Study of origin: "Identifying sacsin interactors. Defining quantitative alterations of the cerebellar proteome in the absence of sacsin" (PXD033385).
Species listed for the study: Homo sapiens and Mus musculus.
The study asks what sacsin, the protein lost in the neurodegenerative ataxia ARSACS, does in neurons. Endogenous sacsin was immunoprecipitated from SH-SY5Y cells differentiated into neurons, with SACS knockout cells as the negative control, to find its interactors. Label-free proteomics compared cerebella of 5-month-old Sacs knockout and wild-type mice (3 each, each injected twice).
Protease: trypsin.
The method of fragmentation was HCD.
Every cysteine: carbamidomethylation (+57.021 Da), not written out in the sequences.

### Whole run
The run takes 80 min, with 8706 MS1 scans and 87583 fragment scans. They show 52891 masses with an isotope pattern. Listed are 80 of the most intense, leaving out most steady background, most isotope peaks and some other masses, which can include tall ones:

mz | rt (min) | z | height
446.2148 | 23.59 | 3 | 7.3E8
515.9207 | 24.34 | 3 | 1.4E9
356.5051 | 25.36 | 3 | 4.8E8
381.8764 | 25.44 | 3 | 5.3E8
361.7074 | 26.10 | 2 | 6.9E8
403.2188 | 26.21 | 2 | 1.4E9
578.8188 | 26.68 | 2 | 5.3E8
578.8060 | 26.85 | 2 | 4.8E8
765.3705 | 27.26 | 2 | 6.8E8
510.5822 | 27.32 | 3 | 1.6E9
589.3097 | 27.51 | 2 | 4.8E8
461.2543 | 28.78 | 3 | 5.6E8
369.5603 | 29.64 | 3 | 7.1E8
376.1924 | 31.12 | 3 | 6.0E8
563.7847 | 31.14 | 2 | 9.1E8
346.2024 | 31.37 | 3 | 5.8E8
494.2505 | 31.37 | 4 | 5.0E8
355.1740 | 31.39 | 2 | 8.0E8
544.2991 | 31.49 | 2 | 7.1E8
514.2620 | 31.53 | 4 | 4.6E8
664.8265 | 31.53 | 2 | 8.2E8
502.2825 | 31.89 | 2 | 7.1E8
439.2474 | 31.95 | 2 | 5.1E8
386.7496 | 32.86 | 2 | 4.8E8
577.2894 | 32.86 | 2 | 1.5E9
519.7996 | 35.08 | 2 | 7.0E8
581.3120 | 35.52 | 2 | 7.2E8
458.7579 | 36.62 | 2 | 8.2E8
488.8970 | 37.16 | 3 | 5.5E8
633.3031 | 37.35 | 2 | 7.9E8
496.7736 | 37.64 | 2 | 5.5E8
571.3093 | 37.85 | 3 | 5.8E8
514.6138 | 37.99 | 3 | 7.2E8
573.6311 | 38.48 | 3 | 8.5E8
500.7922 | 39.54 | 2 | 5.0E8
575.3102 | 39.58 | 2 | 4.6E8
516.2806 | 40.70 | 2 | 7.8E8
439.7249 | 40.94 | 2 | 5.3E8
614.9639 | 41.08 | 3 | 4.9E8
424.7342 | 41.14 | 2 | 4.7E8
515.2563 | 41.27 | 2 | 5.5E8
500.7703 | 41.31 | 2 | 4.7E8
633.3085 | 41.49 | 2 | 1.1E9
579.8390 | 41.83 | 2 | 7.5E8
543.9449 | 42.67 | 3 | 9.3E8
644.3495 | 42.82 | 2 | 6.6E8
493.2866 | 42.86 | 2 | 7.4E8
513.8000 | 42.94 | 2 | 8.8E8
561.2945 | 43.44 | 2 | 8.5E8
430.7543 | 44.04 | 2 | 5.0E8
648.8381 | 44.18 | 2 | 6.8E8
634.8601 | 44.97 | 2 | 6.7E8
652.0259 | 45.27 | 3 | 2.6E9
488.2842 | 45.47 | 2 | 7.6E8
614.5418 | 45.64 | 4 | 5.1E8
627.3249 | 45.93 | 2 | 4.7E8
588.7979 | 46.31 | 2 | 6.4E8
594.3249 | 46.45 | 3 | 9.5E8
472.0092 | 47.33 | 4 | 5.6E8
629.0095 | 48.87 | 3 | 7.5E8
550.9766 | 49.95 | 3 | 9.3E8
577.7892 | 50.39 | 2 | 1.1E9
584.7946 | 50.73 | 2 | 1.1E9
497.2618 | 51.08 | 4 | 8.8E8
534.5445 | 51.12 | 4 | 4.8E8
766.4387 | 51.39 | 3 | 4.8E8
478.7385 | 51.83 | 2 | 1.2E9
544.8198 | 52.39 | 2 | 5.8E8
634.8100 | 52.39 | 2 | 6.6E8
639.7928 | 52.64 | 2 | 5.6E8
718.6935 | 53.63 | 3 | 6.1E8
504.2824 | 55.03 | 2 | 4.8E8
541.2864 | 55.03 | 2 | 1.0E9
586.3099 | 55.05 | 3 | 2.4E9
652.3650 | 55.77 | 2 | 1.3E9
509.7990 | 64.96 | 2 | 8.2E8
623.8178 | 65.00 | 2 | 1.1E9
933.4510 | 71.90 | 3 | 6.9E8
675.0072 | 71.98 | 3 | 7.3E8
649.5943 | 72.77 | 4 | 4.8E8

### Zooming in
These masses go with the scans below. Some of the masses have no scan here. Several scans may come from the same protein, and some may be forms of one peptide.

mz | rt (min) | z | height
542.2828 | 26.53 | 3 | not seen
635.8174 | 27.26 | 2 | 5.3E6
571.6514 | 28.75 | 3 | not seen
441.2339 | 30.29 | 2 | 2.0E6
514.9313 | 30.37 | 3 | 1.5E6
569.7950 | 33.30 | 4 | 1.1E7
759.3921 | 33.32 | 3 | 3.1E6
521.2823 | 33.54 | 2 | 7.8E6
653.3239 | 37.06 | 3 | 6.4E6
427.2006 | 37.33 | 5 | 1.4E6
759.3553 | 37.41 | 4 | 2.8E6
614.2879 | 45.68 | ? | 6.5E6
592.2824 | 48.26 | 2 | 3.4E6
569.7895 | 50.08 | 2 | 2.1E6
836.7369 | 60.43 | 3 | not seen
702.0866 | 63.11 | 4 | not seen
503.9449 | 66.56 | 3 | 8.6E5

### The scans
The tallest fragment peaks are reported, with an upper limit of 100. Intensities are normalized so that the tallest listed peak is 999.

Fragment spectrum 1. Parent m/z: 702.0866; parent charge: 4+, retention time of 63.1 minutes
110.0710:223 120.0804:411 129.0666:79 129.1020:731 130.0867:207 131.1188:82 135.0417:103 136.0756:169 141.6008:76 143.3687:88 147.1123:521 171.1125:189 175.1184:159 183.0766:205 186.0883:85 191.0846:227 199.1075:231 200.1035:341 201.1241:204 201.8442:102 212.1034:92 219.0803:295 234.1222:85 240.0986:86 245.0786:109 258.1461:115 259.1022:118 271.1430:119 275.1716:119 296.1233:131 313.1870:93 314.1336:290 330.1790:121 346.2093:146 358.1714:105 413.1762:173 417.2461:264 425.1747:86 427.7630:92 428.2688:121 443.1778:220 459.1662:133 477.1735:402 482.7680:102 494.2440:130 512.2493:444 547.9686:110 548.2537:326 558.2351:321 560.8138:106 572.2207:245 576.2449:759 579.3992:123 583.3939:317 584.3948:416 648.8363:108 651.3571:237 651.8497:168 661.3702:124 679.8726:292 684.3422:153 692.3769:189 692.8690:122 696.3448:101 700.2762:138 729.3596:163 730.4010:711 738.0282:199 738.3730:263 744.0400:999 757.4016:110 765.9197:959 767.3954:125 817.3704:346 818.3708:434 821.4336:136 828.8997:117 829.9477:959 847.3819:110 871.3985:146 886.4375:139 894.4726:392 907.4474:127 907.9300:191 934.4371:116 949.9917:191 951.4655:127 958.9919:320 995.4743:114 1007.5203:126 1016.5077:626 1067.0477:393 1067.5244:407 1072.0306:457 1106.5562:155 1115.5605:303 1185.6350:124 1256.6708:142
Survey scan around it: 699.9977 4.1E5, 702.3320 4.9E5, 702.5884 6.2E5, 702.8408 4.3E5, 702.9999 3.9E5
Ranked matches:
* M(+15.99)ASGGGVPTDEEQATGLEREIMIAAQK [confident]
Protein: Cytochrome c oxidase subunit 5B, mitochondrial (Cox5b, P19536)
Labelled peaks: 744.0400 y20(3+); 829.9477 y15(2+); 765.9197 y14(2+); 576.2449 b7; 129.1020 y1-H2O; 730.4010 y13(2+); 1016.5077 y18(2+); 147.1123 y1; 512.2493 b7-CH4SO; 477.1735 b6; 894.4726 y16(2+); 200.1035 int QA; 548.2537 a7; 558.2351 b7-H2O; 958.9919 y17(2+); 1115.5605 y20(2+); 219.0803 b2; 679.8726 y12(2+); 314.1336 int PTD; 417.2461 y4; 572.2207 int PTDEE; 199.1075 int PT; 191.0846 a2; 443.1778 int PTDE; 130.0867 y1-NH3; 949.9917 y17-H2O(2+); 171.1125 int GL; 413.1762 b6-CH4SO; 1106.5562 y20-H2O(2+); 346.2093 y3; 700.2762 int PTDEEQ; 821.4336 y15-NH3(2+); 459.1662 b6-H2O; 296.1233 int PTD-H2O; 661.3702 y6; 275.1716 y2; 259.1022 int SGGG; 258.1461 y2-NH3; 757.4016 y14-NH3(2+); 245.0786 int DE; 358.1714 int QATG

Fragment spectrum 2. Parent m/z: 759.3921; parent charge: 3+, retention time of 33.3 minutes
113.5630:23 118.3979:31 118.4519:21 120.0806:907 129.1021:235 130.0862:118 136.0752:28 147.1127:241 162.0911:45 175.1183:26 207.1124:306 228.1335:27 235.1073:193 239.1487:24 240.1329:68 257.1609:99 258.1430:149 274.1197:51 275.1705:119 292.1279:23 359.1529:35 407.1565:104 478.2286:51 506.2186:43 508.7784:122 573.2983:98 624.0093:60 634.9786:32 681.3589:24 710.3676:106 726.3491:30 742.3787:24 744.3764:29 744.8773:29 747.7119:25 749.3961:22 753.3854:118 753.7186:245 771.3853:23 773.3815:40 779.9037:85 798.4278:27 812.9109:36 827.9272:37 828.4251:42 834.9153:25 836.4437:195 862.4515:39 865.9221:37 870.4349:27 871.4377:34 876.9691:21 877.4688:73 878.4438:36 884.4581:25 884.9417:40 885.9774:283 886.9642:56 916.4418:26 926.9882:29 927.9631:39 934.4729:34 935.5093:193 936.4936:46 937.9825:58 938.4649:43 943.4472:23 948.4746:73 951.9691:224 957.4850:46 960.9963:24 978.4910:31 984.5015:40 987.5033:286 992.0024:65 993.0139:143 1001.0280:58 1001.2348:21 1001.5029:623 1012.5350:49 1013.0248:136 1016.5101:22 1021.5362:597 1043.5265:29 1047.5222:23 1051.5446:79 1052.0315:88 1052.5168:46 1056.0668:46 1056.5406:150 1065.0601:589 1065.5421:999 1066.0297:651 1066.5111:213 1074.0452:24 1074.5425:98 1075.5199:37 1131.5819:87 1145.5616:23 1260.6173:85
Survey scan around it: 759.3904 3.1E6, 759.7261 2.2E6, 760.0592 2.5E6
Ranked matches:
* FSGDVVLAARDEERGQTAVQK [confident]
Protein: Carbonyl reductase [NADPH] 1 (Cbr1, P48758)
Labelled peaks: 1065.5421 b20(2+); 120.0806 imm F; 1001.5029 b19(2+); 1021.5362 y19(2+); 1065.0601 y20(2+); 207.1124 a2; 885.9774 y16(2+); 753.7186 precursor-NH3(3+); 147.1127 y1; 129.1021 y1-H2O; 951.9691 b18(2+); 836.4437 y15(2+); 935.5093 y17(2+); 235.1073 b2; 1056.5406 b20-H2O(2+); 258.1430 y2-NH3; 993.0139 y18(2+); 1013.0248 y19-NH3(2+); 508.7784 b10(2+); 275.1705 y2; 753.3854 precursor-H2O(3+); 130.0862 y1-NH3; 710.3676 y20(3+); 407.1565 b4; 257.1609 y2-H2O; 573.2983 y10(2+); 1131.5819 b11; 1260.6173 b12; 779.9037 y14(2+); 877.4688 y16-NH3(2+); 478.2286 a5; 274.1197 b3-H2O; 1012.5350 y19-H2O(2+); 506.2186 b5; 828.4251 y15-NH3(2+) isotope; 984.5015 y18-NH3(2+); 773.3815 b14(2+); 865.9221 b16(2+); 827.9272 y15-NH3(2+); 359.1529 int SGDV; 744.3764 y13(2+); 744.8773 y13(2+) isotope; 926.9882 y17-NH3(2+); 228.1335 int VQ; 916.4418 b17(2+); 681.3589 y19(3+); 771.3853 y14-NH3(2+); 943.4472 b18-NH3(2+); 292.1279 b3; 876.9691 y16-H2O(2+)

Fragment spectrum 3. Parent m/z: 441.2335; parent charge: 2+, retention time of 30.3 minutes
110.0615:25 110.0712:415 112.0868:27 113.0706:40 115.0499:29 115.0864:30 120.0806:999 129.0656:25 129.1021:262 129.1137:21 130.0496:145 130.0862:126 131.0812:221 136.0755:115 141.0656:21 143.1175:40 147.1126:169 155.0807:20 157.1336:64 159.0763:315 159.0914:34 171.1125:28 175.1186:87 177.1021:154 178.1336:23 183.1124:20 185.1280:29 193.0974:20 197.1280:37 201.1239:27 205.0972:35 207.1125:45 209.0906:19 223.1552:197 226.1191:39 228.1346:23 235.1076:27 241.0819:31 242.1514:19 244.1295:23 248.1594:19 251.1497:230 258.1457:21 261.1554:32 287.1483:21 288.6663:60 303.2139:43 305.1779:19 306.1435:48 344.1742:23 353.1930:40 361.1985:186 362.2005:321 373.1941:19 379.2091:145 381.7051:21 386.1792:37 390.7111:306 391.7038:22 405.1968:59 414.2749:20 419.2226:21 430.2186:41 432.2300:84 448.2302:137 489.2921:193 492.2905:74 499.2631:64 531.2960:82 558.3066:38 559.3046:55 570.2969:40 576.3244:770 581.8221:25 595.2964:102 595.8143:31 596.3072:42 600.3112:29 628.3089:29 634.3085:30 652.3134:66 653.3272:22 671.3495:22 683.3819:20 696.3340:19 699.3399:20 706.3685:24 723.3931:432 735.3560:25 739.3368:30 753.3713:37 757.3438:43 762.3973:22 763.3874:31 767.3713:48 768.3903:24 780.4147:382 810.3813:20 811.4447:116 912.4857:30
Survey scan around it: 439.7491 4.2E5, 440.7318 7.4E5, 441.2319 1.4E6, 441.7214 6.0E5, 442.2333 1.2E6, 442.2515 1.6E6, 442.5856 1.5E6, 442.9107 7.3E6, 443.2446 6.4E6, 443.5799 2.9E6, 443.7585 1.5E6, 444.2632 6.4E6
Ranked matches:
* TGFSWRK [confident]
Protein: DmX-like protein 2 (Dmxl2, Q8BPN8)
Labelled peaks: 120.0806 imm F; 576.3244 y4; 723.3931 y5; 780.4147 y6; 362.2005 y5(2+); 159.0763 b2; 390.7111 y6(2+); 129.1021 y1-H2O; 131.0812 a2; 489.2921 y3; 147.1126 y1; 177.1021 int GF-CO; 130.0862 y1-NH3; 432.2300 precursor-H2O(2+); 288.6663 y4(2+); 306.1435 b3; 207.1125 int FS-CO; 303.2139 y2; 430.2186 int SWR; 353.1930 y5-H2O(2+); 205.0972 int GF; 159.0914 imm W; 763.3874 y6-NH3; 235.1076 int FS; 112.0868 imm R-NH3; 735.3560 b6; 706.3685 y5-NH3; 762.3973 y6-H2O; 141.0656 b2-H2O; 129.1137 imm R; 381.7051 y6-H2O(2+)

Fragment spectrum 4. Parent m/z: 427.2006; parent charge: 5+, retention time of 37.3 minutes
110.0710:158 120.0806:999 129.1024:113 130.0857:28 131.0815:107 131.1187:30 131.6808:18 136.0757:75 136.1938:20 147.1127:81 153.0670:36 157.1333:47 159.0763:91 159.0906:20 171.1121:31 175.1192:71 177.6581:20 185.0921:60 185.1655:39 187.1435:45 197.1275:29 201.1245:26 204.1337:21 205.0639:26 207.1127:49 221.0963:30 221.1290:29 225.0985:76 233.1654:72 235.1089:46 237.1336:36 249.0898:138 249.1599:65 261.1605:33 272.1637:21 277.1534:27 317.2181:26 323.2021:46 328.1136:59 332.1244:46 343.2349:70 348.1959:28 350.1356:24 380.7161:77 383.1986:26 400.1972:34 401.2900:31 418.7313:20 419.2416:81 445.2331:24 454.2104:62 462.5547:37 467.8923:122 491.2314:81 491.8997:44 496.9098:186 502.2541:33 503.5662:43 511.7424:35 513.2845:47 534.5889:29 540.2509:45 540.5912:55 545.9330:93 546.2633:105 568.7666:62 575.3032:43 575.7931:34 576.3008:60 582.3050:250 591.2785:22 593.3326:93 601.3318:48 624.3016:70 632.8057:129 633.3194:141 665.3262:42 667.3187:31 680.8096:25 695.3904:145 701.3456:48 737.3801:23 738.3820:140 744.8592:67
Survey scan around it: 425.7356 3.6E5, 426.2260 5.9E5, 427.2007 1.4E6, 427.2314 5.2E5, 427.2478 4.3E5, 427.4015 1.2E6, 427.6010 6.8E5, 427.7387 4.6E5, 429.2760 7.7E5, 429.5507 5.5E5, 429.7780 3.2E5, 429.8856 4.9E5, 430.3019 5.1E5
Ranked matches:
* M(+15.99)TTFFSHNFNEDRWRK [confident]
Protein: DmX-like protein 2 (Dmxl2, Q8BPN8)
Labelled peaks: 120.0806 imm F; 496.9098 y11(3+); 110.0710 imm H; 249.0898 b2; 632.8057 y9(2+); 467.8923 y10(3+); 129.1024 y1-H2O; 546.2633 y12(3+) isotope; 545.9330 y12(3+); 147.1127 y1; 380.7161 y5(2+); 225.0985 int SH; 624.3016 y9-NH3(2+); 744.8592 y11(2+); 185.0921 b2-CH4SO; 207.1127 int FS-CO; 701.3456 y10(2+); 323.2021 y4(2+); 235.1089 int FS; 332.1244 b3-H2O; 575.7931 y8(2+); 502.2541 y7(2+); 221.0963 a2; 130.0857 y1-NH3; 445.2331 y6(2+); 350.1356 b3; 159.0906 imm W

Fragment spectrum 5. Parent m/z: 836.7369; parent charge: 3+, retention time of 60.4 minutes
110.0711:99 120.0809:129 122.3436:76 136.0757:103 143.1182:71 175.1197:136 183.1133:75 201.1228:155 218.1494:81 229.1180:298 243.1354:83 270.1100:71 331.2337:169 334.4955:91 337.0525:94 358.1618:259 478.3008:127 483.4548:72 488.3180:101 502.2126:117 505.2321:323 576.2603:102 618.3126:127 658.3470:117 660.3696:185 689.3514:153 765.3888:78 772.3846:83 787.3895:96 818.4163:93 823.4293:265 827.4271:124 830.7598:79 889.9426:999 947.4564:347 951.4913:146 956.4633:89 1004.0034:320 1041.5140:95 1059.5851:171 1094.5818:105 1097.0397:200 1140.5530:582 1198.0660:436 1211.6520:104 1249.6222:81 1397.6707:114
Ranked matches:
* IDSGELDPERMGSGIQYGDISLR [confident]
Protein: Ras-related protein Rab-4B (Rab4b, Q91ZR1)
Labelled peaks: 889.9426 y16(2+); 1140.5530 y21(2+); 1198.0660 y22(2+); 947.4564 y17(2+); 1004.0034 y18(2+); 229.1180 b2; 823.4293 y7; 358.1618 int ELD; 1097.0397 y20(2+); 660.3696 y6; 201.1228 a2; 951.4913 y8; 175.1197 y1; 502.2126 b5; 136.0757 imm Y; 488.3180 y4; 243.1354 int EL

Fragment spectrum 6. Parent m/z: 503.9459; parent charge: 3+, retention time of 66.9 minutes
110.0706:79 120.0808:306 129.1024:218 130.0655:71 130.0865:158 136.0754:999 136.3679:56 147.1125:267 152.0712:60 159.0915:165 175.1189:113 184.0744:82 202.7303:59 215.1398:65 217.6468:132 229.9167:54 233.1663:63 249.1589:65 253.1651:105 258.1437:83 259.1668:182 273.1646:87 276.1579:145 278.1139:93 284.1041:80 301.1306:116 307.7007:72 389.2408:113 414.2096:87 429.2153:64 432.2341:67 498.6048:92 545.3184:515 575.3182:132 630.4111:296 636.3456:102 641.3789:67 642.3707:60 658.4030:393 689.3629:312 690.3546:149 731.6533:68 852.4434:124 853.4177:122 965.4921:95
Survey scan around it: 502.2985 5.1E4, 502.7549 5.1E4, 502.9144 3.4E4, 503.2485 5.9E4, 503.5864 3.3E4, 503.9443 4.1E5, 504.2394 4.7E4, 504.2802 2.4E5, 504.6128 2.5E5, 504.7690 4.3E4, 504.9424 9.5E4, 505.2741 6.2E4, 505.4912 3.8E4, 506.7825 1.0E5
Ranked matches:
* LRFQLYNWLEK [confident]
Protein: DmX-like protein 2 (Dmxl2, Q8BPN8)
Labelled peaks: 136.0754 imm Y; 545.3184 b4; 658.4030 b5; 689.3629 y5; 120.0808 imm F; 630.4111 a5; 147.1125 y1; 129.1024 y1-H2O; 159.0915 imm W; 130.0865 y1-NH3; 690.3546 y10-NH3(2+); 276.1579 y2; 575.3182 y4; 301.1306 int NW; 389.2408 y3; 253.1651 b2-NH3; 278.1139 int YN; 273.1646 b4(2+); 258.1437 y2-H2O; 130.0655 y2-NH3(2+); 432.2341 int RFQ; 641.3789 b5-NH3; 429.2153 int WLE

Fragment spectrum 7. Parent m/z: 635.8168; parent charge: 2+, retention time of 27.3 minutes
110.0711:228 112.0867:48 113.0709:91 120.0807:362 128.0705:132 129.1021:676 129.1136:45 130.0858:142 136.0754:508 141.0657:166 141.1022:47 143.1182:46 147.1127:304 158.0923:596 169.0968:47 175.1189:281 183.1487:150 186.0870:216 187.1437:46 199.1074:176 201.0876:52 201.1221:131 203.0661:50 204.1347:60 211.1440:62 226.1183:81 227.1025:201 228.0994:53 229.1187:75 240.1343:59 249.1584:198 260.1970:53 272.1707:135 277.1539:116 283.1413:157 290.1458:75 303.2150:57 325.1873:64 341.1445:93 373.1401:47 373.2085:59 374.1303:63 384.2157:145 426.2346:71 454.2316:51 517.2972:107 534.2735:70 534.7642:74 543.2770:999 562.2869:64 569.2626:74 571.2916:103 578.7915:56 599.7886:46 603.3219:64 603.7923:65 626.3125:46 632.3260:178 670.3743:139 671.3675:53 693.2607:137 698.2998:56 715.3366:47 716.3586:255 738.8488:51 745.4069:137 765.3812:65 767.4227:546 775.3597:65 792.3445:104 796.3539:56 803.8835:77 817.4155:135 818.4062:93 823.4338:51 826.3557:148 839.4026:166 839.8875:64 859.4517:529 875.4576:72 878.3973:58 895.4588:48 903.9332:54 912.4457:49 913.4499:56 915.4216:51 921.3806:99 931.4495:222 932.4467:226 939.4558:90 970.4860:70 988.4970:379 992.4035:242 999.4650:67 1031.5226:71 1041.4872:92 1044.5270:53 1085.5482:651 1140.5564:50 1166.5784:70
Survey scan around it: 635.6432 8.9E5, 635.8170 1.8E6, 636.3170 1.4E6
Ranked matches:
* NAPENLDEQIK [confident]
Protein: Complex I assembly factor ACAD9, mitochondrial (Acad9, Q8JZN5)
Labelled peaks: 543.2770 y9(2+); 129.1021 y1-H2O; 1085.5482 y9; 158.0923 a2; 859.4517 y7; 988.4970 y8; 147.1127 y1; 186.0870 b2; 632.3260 y5; 283.1413 b3; 130.0858 y1-NH3; 745.4069 y6; 517.2972 y4; 341.1445 int PEN; 534.7642 y9-NH3(2+); 970.4860 y8-H2O; 534.2735 y9-H2O(2+); 373.2085 y6(2+); 698.2998 int PENLDE; 578.7915 y10(2+); 260.1970 y2; 454.2316 int PENL

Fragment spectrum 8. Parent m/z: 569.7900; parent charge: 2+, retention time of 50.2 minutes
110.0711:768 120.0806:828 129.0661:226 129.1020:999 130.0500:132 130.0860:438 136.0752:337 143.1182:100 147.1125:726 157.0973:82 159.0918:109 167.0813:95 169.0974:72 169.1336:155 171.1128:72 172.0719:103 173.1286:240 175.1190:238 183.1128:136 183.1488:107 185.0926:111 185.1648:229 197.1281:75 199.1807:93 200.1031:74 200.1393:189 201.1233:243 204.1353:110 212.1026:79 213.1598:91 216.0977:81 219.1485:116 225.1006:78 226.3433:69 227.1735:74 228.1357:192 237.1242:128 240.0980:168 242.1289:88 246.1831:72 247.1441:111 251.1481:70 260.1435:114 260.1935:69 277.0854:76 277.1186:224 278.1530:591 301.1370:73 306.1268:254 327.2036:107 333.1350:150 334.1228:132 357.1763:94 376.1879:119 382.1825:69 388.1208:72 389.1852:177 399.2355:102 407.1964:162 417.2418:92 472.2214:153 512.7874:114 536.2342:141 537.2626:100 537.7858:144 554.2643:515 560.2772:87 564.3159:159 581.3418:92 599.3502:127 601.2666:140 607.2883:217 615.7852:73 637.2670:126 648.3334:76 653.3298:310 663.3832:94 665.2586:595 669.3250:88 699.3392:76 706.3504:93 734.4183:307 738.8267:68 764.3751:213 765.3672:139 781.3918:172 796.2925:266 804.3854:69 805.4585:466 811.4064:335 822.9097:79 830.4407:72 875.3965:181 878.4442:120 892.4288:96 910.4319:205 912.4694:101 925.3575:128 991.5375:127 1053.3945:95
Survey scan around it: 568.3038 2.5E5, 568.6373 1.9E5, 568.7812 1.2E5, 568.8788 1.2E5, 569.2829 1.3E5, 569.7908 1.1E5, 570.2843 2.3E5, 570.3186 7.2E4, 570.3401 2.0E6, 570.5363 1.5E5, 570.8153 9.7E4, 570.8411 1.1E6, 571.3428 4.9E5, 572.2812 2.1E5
Ranked matches:
* M(+15.99)WAAVFGGGVK [confident]
Protein: DmX-like protein 2 (Dmxl2, Q8BPN8)
Labelled peaks: 129.1020 y1-H2O; 120.0806 imm F; 147.1125 y1; 805.4585 y9; 130.0860 y1-NH3; 734.4183 y8; 306.1268 a2; 875.3965 b9-H2O; 564.3159 y6; 334.1228 b2; 991.5375 y10; 159.0918 imm W; 172.0719 int GGG; 663.3832 y7; 417.2418 y5; 246.1831 y2
Probably mixed in: KMEM(+15.99)EMEQVFEMK [z=3] - 260.1435 b2; 278.1530 y2; 389.1852 b3; 407.1964 y3; 554.2643 y4; 653.3298 y5; 781.3918 y6; 910.4319 y7

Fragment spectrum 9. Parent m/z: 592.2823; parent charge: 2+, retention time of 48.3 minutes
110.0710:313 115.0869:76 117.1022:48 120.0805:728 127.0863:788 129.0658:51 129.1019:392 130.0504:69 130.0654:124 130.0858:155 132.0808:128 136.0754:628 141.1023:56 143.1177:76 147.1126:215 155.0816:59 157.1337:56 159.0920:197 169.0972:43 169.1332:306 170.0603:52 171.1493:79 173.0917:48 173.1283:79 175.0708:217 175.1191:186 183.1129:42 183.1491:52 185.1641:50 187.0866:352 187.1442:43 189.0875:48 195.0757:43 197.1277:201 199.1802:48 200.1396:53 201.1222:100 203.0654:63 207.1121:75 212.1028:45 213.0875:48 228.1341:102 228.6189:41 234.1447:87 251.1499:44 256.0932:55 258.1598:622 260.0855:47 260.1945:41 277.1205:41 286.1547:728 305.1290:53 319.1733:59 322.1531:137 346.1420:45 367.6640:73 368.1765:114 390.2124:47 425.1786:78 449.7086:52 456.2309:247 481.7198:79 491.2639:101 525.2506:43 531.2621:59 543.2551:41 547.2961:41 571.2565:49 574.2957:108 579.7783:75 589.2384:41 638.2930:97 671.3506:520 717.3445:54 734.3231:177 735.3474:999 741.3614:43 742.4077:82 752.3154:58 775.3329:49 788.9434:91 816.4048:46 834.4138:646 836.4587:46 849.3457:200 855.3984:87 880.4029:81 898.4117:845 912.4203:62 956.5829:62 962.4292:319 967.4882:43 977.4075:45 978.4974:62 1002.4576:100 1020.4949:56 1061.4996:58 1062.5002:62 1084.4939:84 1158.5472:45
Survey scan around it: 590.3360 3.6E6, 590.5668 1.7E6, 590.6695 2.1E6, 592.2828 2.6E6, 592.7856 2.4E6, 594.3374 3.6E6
Ranked matches:
* VWYPM(+15.99)TGWK [confident]
Protein: DmX-like protein 2 (Dmxl2, Q8BPN8)
Labelled peaks: 735.3474 y6; 898.4117 y7; 286.1547 b2; 834.4138 y7-CH4SO; 136.0754 imm Y; 258.1598 a2; 671.3506 y6-CH4SO; 129.1019 y1-H2O; 147.1126 y1; 159.0920 imm W; 130.0858 y1-NH3; 368.1765 y6(2+); 574.2957 y5-CH4SO; 491.2639 y4; 638.2930 y5; 1084.4939 y8; 880.4029 y7-H2O; 1020.4949 y8-CH4SO; 449.7086 y7(2+); 390.2124 y3; 346.1420 int PM(+15.99)T; 589.2384 int PM(+15.99)TGW

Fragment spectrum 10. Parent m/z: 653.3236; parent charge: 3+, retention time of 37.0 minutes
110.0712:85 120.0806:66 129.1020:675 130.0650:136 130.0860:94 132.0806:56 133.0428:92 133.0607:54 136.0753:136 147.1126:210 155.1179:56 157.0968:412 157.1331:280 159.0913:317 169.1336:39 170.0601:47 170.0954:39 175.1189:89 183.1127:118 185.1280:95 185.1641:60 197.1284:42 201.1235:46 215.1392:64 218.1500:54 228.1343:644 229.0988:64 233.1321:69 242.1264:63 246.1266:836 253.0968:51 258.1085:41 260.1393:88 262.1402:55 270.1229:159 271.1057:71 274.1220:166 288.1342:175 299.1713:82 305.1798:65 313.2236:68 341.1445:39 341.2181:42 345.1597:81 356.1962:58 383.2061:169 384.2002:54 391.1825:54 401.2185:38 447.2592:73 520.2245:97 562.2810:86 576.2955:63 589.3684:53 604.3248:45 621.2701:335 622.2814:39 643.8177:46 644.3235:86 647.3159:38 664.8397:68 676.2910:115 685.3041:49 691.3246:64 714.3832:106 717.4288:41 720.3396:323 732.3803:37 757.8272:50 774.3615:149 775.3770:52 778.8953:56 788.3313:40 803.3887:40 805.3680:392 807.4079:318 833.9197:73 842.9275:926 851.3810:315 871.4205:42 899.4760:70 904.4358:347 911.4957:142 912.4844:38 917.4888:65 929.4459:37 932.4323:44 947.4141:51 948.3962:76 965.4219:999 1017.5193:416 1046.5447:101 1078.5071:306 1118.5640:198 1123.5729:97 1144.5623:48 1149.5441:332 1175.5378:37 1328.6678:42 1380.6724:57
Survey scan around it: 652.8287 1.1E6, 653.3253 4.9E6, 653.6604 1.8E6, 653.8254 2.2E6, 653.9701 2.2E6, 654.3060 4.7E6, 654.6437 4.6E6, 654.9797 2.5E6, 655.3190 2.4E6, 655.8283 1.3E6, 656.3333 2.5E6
Ranked matches:
* CIAGEVAIVRDPDAGEGTK [confident]
Protein: DmX-like protein 2 (Dmxl2, Q8BPN8)
Labelled peaks: 842.9275 y17(2+); 246.1266 y5(2+); 129.1020 y1-H2O; 807.4079 y16(2+); 147.1126 y1; 274.1220 b2; 774.3615 y8; 714.3832 y14(2+); 130.0860 y1-NH3; 133.0428 a1; 562.2810 y6; 345.1597 b3; 833.9197 y17-H2O(2+); 899.4760 y18(2+); 664.8397 y13(2+); 305.1798 y3; 778.8953 y15(2+); 1144.5623 y11; 1328.6678 y13; 258.1085 int AGE; 341.1445 int PDAG; 647.3159 precursor-H2O(3+)

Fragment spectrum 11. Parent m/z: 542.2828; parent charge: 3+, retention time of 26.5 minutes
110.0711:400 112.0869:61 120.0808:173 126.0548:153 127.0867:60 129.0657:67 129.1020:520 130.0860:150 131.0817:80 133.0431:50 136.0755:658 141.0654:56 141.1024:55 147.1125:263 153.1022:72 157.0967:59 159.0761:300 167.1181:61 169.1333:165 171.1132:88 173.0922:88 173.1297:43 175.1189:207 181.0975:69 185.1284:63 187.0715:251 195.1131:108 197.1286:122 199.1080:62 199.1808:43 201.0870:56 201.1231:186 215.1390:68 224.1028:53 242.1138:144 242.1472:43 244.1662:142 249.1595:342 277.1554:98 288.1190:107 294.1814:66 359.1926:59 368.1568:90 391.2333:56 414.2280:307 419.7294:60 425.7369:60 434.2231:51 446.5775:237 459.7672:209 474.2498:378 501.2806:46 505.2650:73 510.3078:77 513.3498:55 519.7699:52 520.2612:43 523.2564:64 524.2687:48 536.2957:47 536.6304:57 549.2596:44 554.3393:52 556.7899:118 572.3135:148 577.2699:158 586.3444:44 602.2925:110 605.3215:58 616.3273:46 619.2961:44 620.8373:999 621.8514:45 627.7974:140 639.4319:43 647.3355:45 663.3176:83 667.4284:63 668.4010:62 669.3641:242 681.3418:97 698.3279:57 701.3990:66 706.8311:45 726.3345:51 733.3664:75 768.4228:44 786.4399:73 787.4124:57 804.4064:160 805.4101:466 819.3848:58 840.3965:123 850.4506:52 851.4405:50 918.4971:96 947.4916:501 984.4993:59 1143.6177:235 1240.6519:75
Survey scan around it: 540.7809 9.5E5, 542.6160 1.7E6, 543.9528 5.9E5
Ranked matches:
* DATPPPVPAERPSYK [confident]
Protein: DmX-like protein 2 (Dmxl2, Q8BPN8)
Labelled peaks: 620.8373 y11(2+); 136.0755 imm Y; 129.1020 y1-H2O; 947.4916 y8; 474.2498 y8(2+); 159.0761 a2; 147.1125 y1; 187.0715 b2; 669.3641 y12(2+); 446.5775 y12(3+); 1143.6177 y10; 130.0860 y1-NH3; 572.3135 y10(2+); 288.1190 b3; 294.1814 int PPV; 199.1080 y3(2+); 112.0869 imm R-NH3; 391.2333 int PPPV; 850.4506 y7

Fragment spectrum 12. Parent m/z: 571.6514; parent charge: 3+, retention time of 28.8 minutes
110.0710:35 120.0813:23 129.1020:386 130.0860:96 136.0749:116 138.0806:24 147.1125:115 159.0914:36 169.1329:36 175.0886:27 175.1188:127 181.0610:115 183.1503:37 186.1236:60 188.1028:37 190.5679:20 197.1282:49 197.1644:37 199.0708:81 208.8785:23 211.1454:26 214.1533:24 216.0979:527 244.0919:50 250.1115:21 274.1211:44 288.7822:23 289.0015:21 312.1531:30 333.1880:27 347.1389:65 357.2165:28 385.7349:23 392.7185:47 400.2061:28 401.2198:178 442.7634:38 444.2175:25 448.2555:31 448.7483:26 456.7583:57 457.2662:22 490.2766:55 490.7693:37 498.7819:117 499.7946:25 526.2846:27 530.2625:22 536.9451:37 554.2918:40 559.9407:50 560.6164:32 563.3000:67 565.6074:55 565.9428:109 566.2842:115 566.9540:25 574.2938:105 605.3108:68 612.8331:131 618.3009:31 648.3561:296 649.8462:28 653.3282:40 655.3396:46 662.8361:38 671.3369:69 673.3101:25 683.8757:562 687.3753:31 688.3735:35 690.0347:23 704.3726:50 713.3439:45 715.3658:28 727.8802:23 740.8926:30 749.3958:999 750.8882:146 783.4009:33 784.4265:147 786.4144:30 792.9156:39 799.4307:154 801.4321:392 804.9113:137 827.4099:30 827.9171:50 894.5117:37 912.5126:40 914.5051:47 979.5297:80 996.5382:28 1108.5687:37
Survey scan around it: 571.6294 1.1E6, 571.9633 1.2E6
Ranked matches:
* KIDQEGKIPVDTLEK [confident]
Protein: Complex I assembly factor ACAD9, mitochondrial (Acad9, Q8JZN5)
Labelled peaks: 801.4321 y7; 129.1020 y1-H2O; 401.2198 y7(2+); 799.4307 b7; 784.4265 y14-NH3(2+); 147.1125 y1; 130.0860 y1-NH3; 671.3369 b6; 605.3108 y5; 456.7583 b8(2+); 704.3726 y6; 914.5051 y8; 912.5126 b8; 653.3282 b6-H2O; 792.9156 y14(2+); 894.5117 b8-H2O; 448.2555 b8-NH3(2+); 312.1531 int PVD; 357.2165 b3; 526.2846 int PVDTL; 727.8802 y13-NH3(2+)

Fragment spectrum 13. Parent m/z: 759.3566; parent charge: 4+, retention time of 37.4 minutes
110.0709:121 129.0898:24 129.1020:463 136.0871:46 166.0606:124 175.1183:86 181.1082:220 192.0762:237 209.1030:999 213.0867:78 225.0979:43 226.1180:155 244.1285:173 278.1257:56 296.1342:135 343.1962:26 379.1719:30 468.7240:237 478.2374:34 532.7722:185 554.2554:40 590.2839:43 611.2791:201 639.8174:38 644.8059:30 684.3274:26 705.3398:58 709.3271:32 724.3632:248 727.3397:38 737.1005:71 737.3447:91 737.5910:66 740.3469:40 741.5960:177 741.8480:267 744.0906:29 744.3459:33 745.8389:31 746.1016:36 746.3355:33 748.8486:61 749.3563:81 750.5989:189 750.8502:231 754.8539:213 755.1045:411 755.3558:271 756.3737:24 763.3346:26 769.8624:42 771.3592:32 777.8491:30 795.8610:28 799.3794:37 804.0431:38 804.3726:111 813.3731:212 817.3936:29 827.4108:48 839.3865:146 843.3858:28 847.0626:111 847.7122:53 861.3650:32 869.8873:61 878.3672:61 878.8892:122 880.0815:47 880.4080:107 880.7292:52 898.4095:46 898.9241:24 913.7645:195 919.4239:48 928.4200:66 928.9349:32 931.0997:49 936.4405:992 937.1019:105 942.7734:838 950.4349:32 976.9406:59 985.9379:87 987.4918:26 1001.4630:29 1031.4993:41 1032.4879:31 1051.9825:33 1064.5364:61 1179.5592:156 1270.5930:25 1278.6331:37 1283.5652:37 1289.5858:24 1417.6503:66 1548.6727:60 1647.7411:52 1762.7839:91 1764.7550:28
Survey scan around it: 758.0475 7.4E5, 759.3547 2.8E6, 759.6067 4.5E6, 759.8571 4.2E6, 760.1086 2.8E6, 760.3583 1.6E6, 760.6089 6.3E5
Ranked matches:
* AHSTVETERLDQEEMVDKPDIGSYER [confident]
Protein: DmX-like protein 2 (Dmxl2, Q8BPN8)
Labelled peaks: 209.1030 b2; 936.4405 y8; 942.7734 y24(3+); 755.1045 precursor-NH3(4+); 755.3558 precursor-NH3(4+) isotope; 741.8480 y25(4+) isotope; 724.3632 y6; 468.7240 y8(2+); 181.1082 a2; 754.8539 precursor-H2O(4+); 813.3731 b14(2+); 611.2791 y5; 913.7645 y23(3+); 532.7722 y9(2+); 741.5960 y25(4+); 244.1285 int DK; 1179.5592 y10; 839.3865 y7; 296.1342 b3; 878.8892 b15(2+); 110.0709 imm H; 847.0626 y21(3+); 804.3726 b14-H2O(2+); 880.4080 y22(3+) isotope; 985.9379 b17(2+); 175.1183 y1; 749.3563 b13(2+) isotope; 213.0867 int PD; 928.4200 b16(2+); 1064.5364 y9; 869.8873 b15-H2O(2+); 748.8486 b13(2+); 976.9406 b17-H2O(2+); 705.3398 y12(2+); 278.1257 b3-H2O; 919.4239 y8-NH3; 880.0815 y22(3+); 898.4095 y15(2+); 590.2839 y10(2+); 225.0979 int HS; 769.8624 y13(2+); 554.2554 y4; 740.3469 b13-NH3(2+); 727.3397 y18(3+); 639.8174 y11(2+); 804.0431 y20(3+); 1278.6331 y11; 478.2374 b5-H2O; 379.1719 b4-H2O; 343.1962 int VDK; 684.3274 b12(2+)

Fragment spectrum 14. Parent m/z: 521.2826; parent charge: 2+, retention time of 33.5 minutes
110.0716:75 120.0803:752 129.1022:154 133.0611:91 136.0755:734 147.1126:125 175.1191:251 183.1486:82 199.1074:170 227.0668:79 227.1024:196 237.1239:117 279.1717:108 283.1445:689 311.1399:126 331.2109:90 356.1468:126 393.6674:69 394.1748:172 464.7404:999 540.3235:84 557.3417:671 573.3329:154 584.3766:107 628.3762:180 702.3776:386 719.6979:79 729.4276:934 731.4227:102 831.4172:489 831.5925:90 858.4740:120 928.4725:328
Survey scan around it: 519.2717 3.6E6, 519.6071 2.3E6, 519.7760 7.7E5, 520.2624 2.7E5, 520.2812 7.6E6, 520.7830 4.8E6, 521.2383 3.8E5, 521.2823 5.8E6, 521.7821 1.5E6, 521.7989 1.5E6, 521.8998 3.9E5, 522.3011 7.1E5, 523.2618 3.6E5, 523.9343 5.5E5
Ranked matches:
* IPEELEGVR [confident]
Protein: Phosphatidylinositol 4-kinase alpha (Pi4ka, E9Q3L2)
Labelled peaks: 464.7404 y8(2+); 831.4172 y7; 702.3776 y6; 928.4725 y8; 175.1191 y1; 573.3329 y5; 356.1468 int PEE; 331.2109 y3; 183.1486 a2

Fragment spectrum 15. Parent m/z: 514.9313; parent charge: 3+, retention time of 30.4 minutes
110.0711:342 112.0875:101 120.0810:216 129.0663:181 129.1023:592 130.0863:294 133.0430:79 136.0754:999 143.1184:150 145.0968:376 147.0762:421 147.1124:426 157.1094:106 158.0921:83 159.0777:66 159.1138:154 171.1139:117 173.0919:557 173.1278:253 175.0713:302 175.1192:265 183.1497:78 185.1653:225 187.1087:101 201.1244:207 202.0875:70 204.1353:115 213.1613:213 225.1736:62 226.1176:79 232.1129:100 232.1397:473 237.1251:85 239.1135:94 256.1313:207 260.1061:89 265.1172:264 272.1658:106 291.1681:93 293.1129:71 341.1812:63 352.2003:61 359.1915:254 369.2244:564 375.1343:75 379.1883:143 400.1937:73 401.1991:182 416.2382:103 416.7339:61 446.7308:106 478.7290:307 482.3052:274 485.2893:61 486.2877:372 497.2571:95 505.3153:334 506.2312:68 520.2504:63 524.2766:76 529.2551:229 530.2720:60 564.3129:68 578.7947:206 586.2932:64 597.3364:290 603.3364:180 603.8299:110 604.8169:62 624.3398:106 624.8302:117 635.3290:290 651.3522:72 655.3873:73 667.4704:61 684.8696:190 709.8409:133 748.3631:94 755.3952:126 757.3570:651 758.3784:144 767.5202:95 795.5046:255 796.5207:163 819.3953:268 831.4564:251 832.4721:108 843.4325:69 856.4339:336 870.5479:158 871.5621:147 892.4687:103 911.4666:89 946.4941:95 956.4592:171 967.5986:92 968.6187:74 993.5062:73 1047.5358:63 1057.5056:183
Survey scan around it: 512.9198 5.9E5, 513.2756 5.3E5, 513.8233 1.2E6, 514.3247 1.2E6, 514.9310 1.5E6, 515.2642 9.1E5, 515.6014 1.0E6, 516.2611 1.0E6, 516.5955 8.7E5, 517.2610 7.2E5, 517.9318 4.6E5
Ranked matches:
* SSVLVTHAELM(+15.99)PDK [confident]
Protein: DmX-like protein 2 (Dmxl2, Q8BPN8)
Labelled peaks: 129.1023 y1-H2O; 147.1124 y1; 147.0762 a2; 486.2877 b5; 110.0711 imm H; 478.7290 y8(2+); 175.0713 b2; 130.0863 y1-NH3; 635.3290 y11(2+); 819.3953 y7; 359.1915 y3; 529.2551 y9(2+); 256.1313 b3-H2O; 578.7947 y10(2+); 684.8696 y12(2+); 1057.5056 y9; 401.1991 y7-H2O(2+); 603.3364 y11-CH4SO(2+); 956.4592 y8; 755.3952 y7-CH4SO; 446.7308 y8-CH4SO(2+); 497.2571 y9-CH4SO(2+); 748.3631 y6; 993.5062 y9-CH4SO; 506.2312 y4; 520.2504 y9-H2O(2+); 341.1812 y3-H2O
Probably mixed in: TAVCDIPPR [z=2] - 173.0919 b2; 175.1192 y1; 369.2244 y3; 597.3364 y5; 757.3570 b7; 856.4339 y7

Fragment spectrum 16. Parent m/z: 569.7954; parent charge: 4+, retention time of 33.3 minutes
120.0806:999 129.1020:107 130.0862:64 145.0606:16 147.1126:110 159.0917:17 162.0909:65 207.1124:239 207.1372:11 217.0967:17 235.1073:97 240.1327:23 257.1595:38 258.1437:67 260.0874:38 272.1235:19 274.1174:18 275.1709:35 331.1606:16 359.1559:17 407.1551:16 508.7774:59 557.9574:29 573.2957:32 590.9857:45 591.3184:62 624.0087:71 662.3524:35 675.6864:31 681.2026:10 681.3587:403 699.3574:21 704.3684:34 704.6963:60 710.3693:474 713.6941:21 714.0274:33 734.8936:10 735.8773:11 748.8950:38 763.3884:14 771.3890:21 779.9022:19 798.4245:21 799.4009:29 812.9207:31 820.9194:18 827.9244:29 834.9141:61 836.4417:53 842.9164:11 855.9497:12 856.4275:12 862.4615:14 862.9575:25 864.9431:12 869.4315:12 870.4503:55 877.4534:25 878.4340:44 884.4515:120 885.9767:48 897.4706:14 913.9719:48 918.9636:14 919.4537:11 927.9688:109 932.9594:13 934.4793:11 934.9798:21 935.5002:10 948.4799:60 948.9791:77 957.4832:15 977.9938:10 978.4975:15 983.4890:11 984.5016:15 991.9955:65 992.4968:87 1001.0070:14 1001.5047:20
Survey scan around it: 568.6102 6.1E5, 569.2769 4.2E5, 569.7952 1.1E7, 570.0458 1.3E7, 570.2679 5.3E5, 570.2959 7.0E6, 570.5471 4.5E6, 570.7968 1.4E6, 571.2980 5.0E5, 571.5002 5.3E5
Same neutral mass as scan 2, at another charge and at about the same time. Shared peaks include scan 2's y1, y2, y10(2+), y14(2+), y15(2+), y16(2+), y19(3+) and y20(3+).
Ranked matches:
* FSGDVVLAARDEERGQTAVQK [confident]
Protein: Carbonyl reductase [NADPH] 1 (Cbr1, P48758)
Labelled peaks: 120.0806 imm F; 710.3693 y20(3+); 681.3587 y19(3+); 207.1124 a2; 147.1126 y1; 129.1020 y1-H2O; 235.1073 b2; 992.4968 b19-H2O(2+); 624.0087 y17(3+); 258.1437 y2-NH3; 130.0862 y1-NH3; 591.3184 y16(3+) isotope; 508.7774 b10(2+); 836.4417 y15(2+); 885.9767 y16(2+); 590.9857 y16(3+); 257.1595 y2-H2O; 260.0874 int SGD; 275.1709 y2; 662.3524 y18(3+); 573.2957 y10(2+); 827.9244 y15-NH3(2+); 557.9574 y15(3+); 1001.5047 b19(2+); 779.9022 y14(2+); 272.1235 int GDV; 274.1174 b3-H2O; 359.1559 int SGDV; 217.0967 b2-H2O; 407.1551 b4; 145.0606 int SG; 984.5016 y18-NH3(2+)

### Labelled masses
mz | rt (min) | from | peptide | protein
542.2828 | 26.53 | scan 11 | DATPPPVPAERPSYK | Dmxl2
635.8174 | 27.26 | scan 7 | NAPENLDEQIK | Acad9
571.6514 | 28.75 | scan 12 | KIDQEGKIPVDTLEK | Acad9
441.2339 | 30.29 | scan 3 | TGFSWRK | Dmxl2
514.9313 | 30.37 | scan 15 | SSVLVTHAELM(+15.99)PDK | Dmxl2
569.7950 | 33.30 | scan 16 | FSGDVVLAARDEERGQTAVQK | Cbr1
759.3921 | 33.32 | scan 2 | FSGDVVLAARDEERGQTAVQK | Cbr1
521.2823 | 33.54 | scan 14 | IPEELEGVR | Pi4ka
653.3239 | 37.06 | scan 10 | CIAGEVAIVRDPDAGEGTK | Dmxl2
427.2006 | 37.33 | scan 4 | M(+15.99)TTFFSHNFNEDRWRK | Dmxl2
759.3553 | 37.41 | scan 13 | AHSTVETERLDQEEMVDKPDIGSYER | Dmxl2
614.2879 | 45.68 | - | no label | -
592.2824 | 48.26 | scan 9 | VWYPM(+15.99)TGWK | Dmxl2
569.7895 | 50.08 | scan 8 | M(+15.99)WAAVFGGGVK | Dmxl2
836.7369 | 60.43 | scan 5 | IDSGELDPERMGSGIQYGDISLR | Rab4b
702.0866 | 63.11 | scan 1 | M(+15.99)ASGGGVPTDEEQATGLEREIMIAAQK | Cox5b
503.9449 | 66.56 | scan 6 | LRFQLYNWLEK | Dmxl2

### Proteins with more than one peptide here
- Scans 3, 4, 6, 8, 9, 10, 11, 13 and 15: 9 peptides of DmX-like protein 2 (Dmxl2, Q8BPN8). These scans cover residues 196-204, 236-242, 325-338, 1373-1391, 1690-1705, 2064-2074, 2096-2121, 2375-2385 and 2427-2441 of its 3032 residues.
- Scans 7 and 12: 2 peptides of Complex I assembly factor ACAD9, mitochondrial (Acad9, Q8JZN5). These scans cover residues 90-104 and 593-603 of its 625 residues.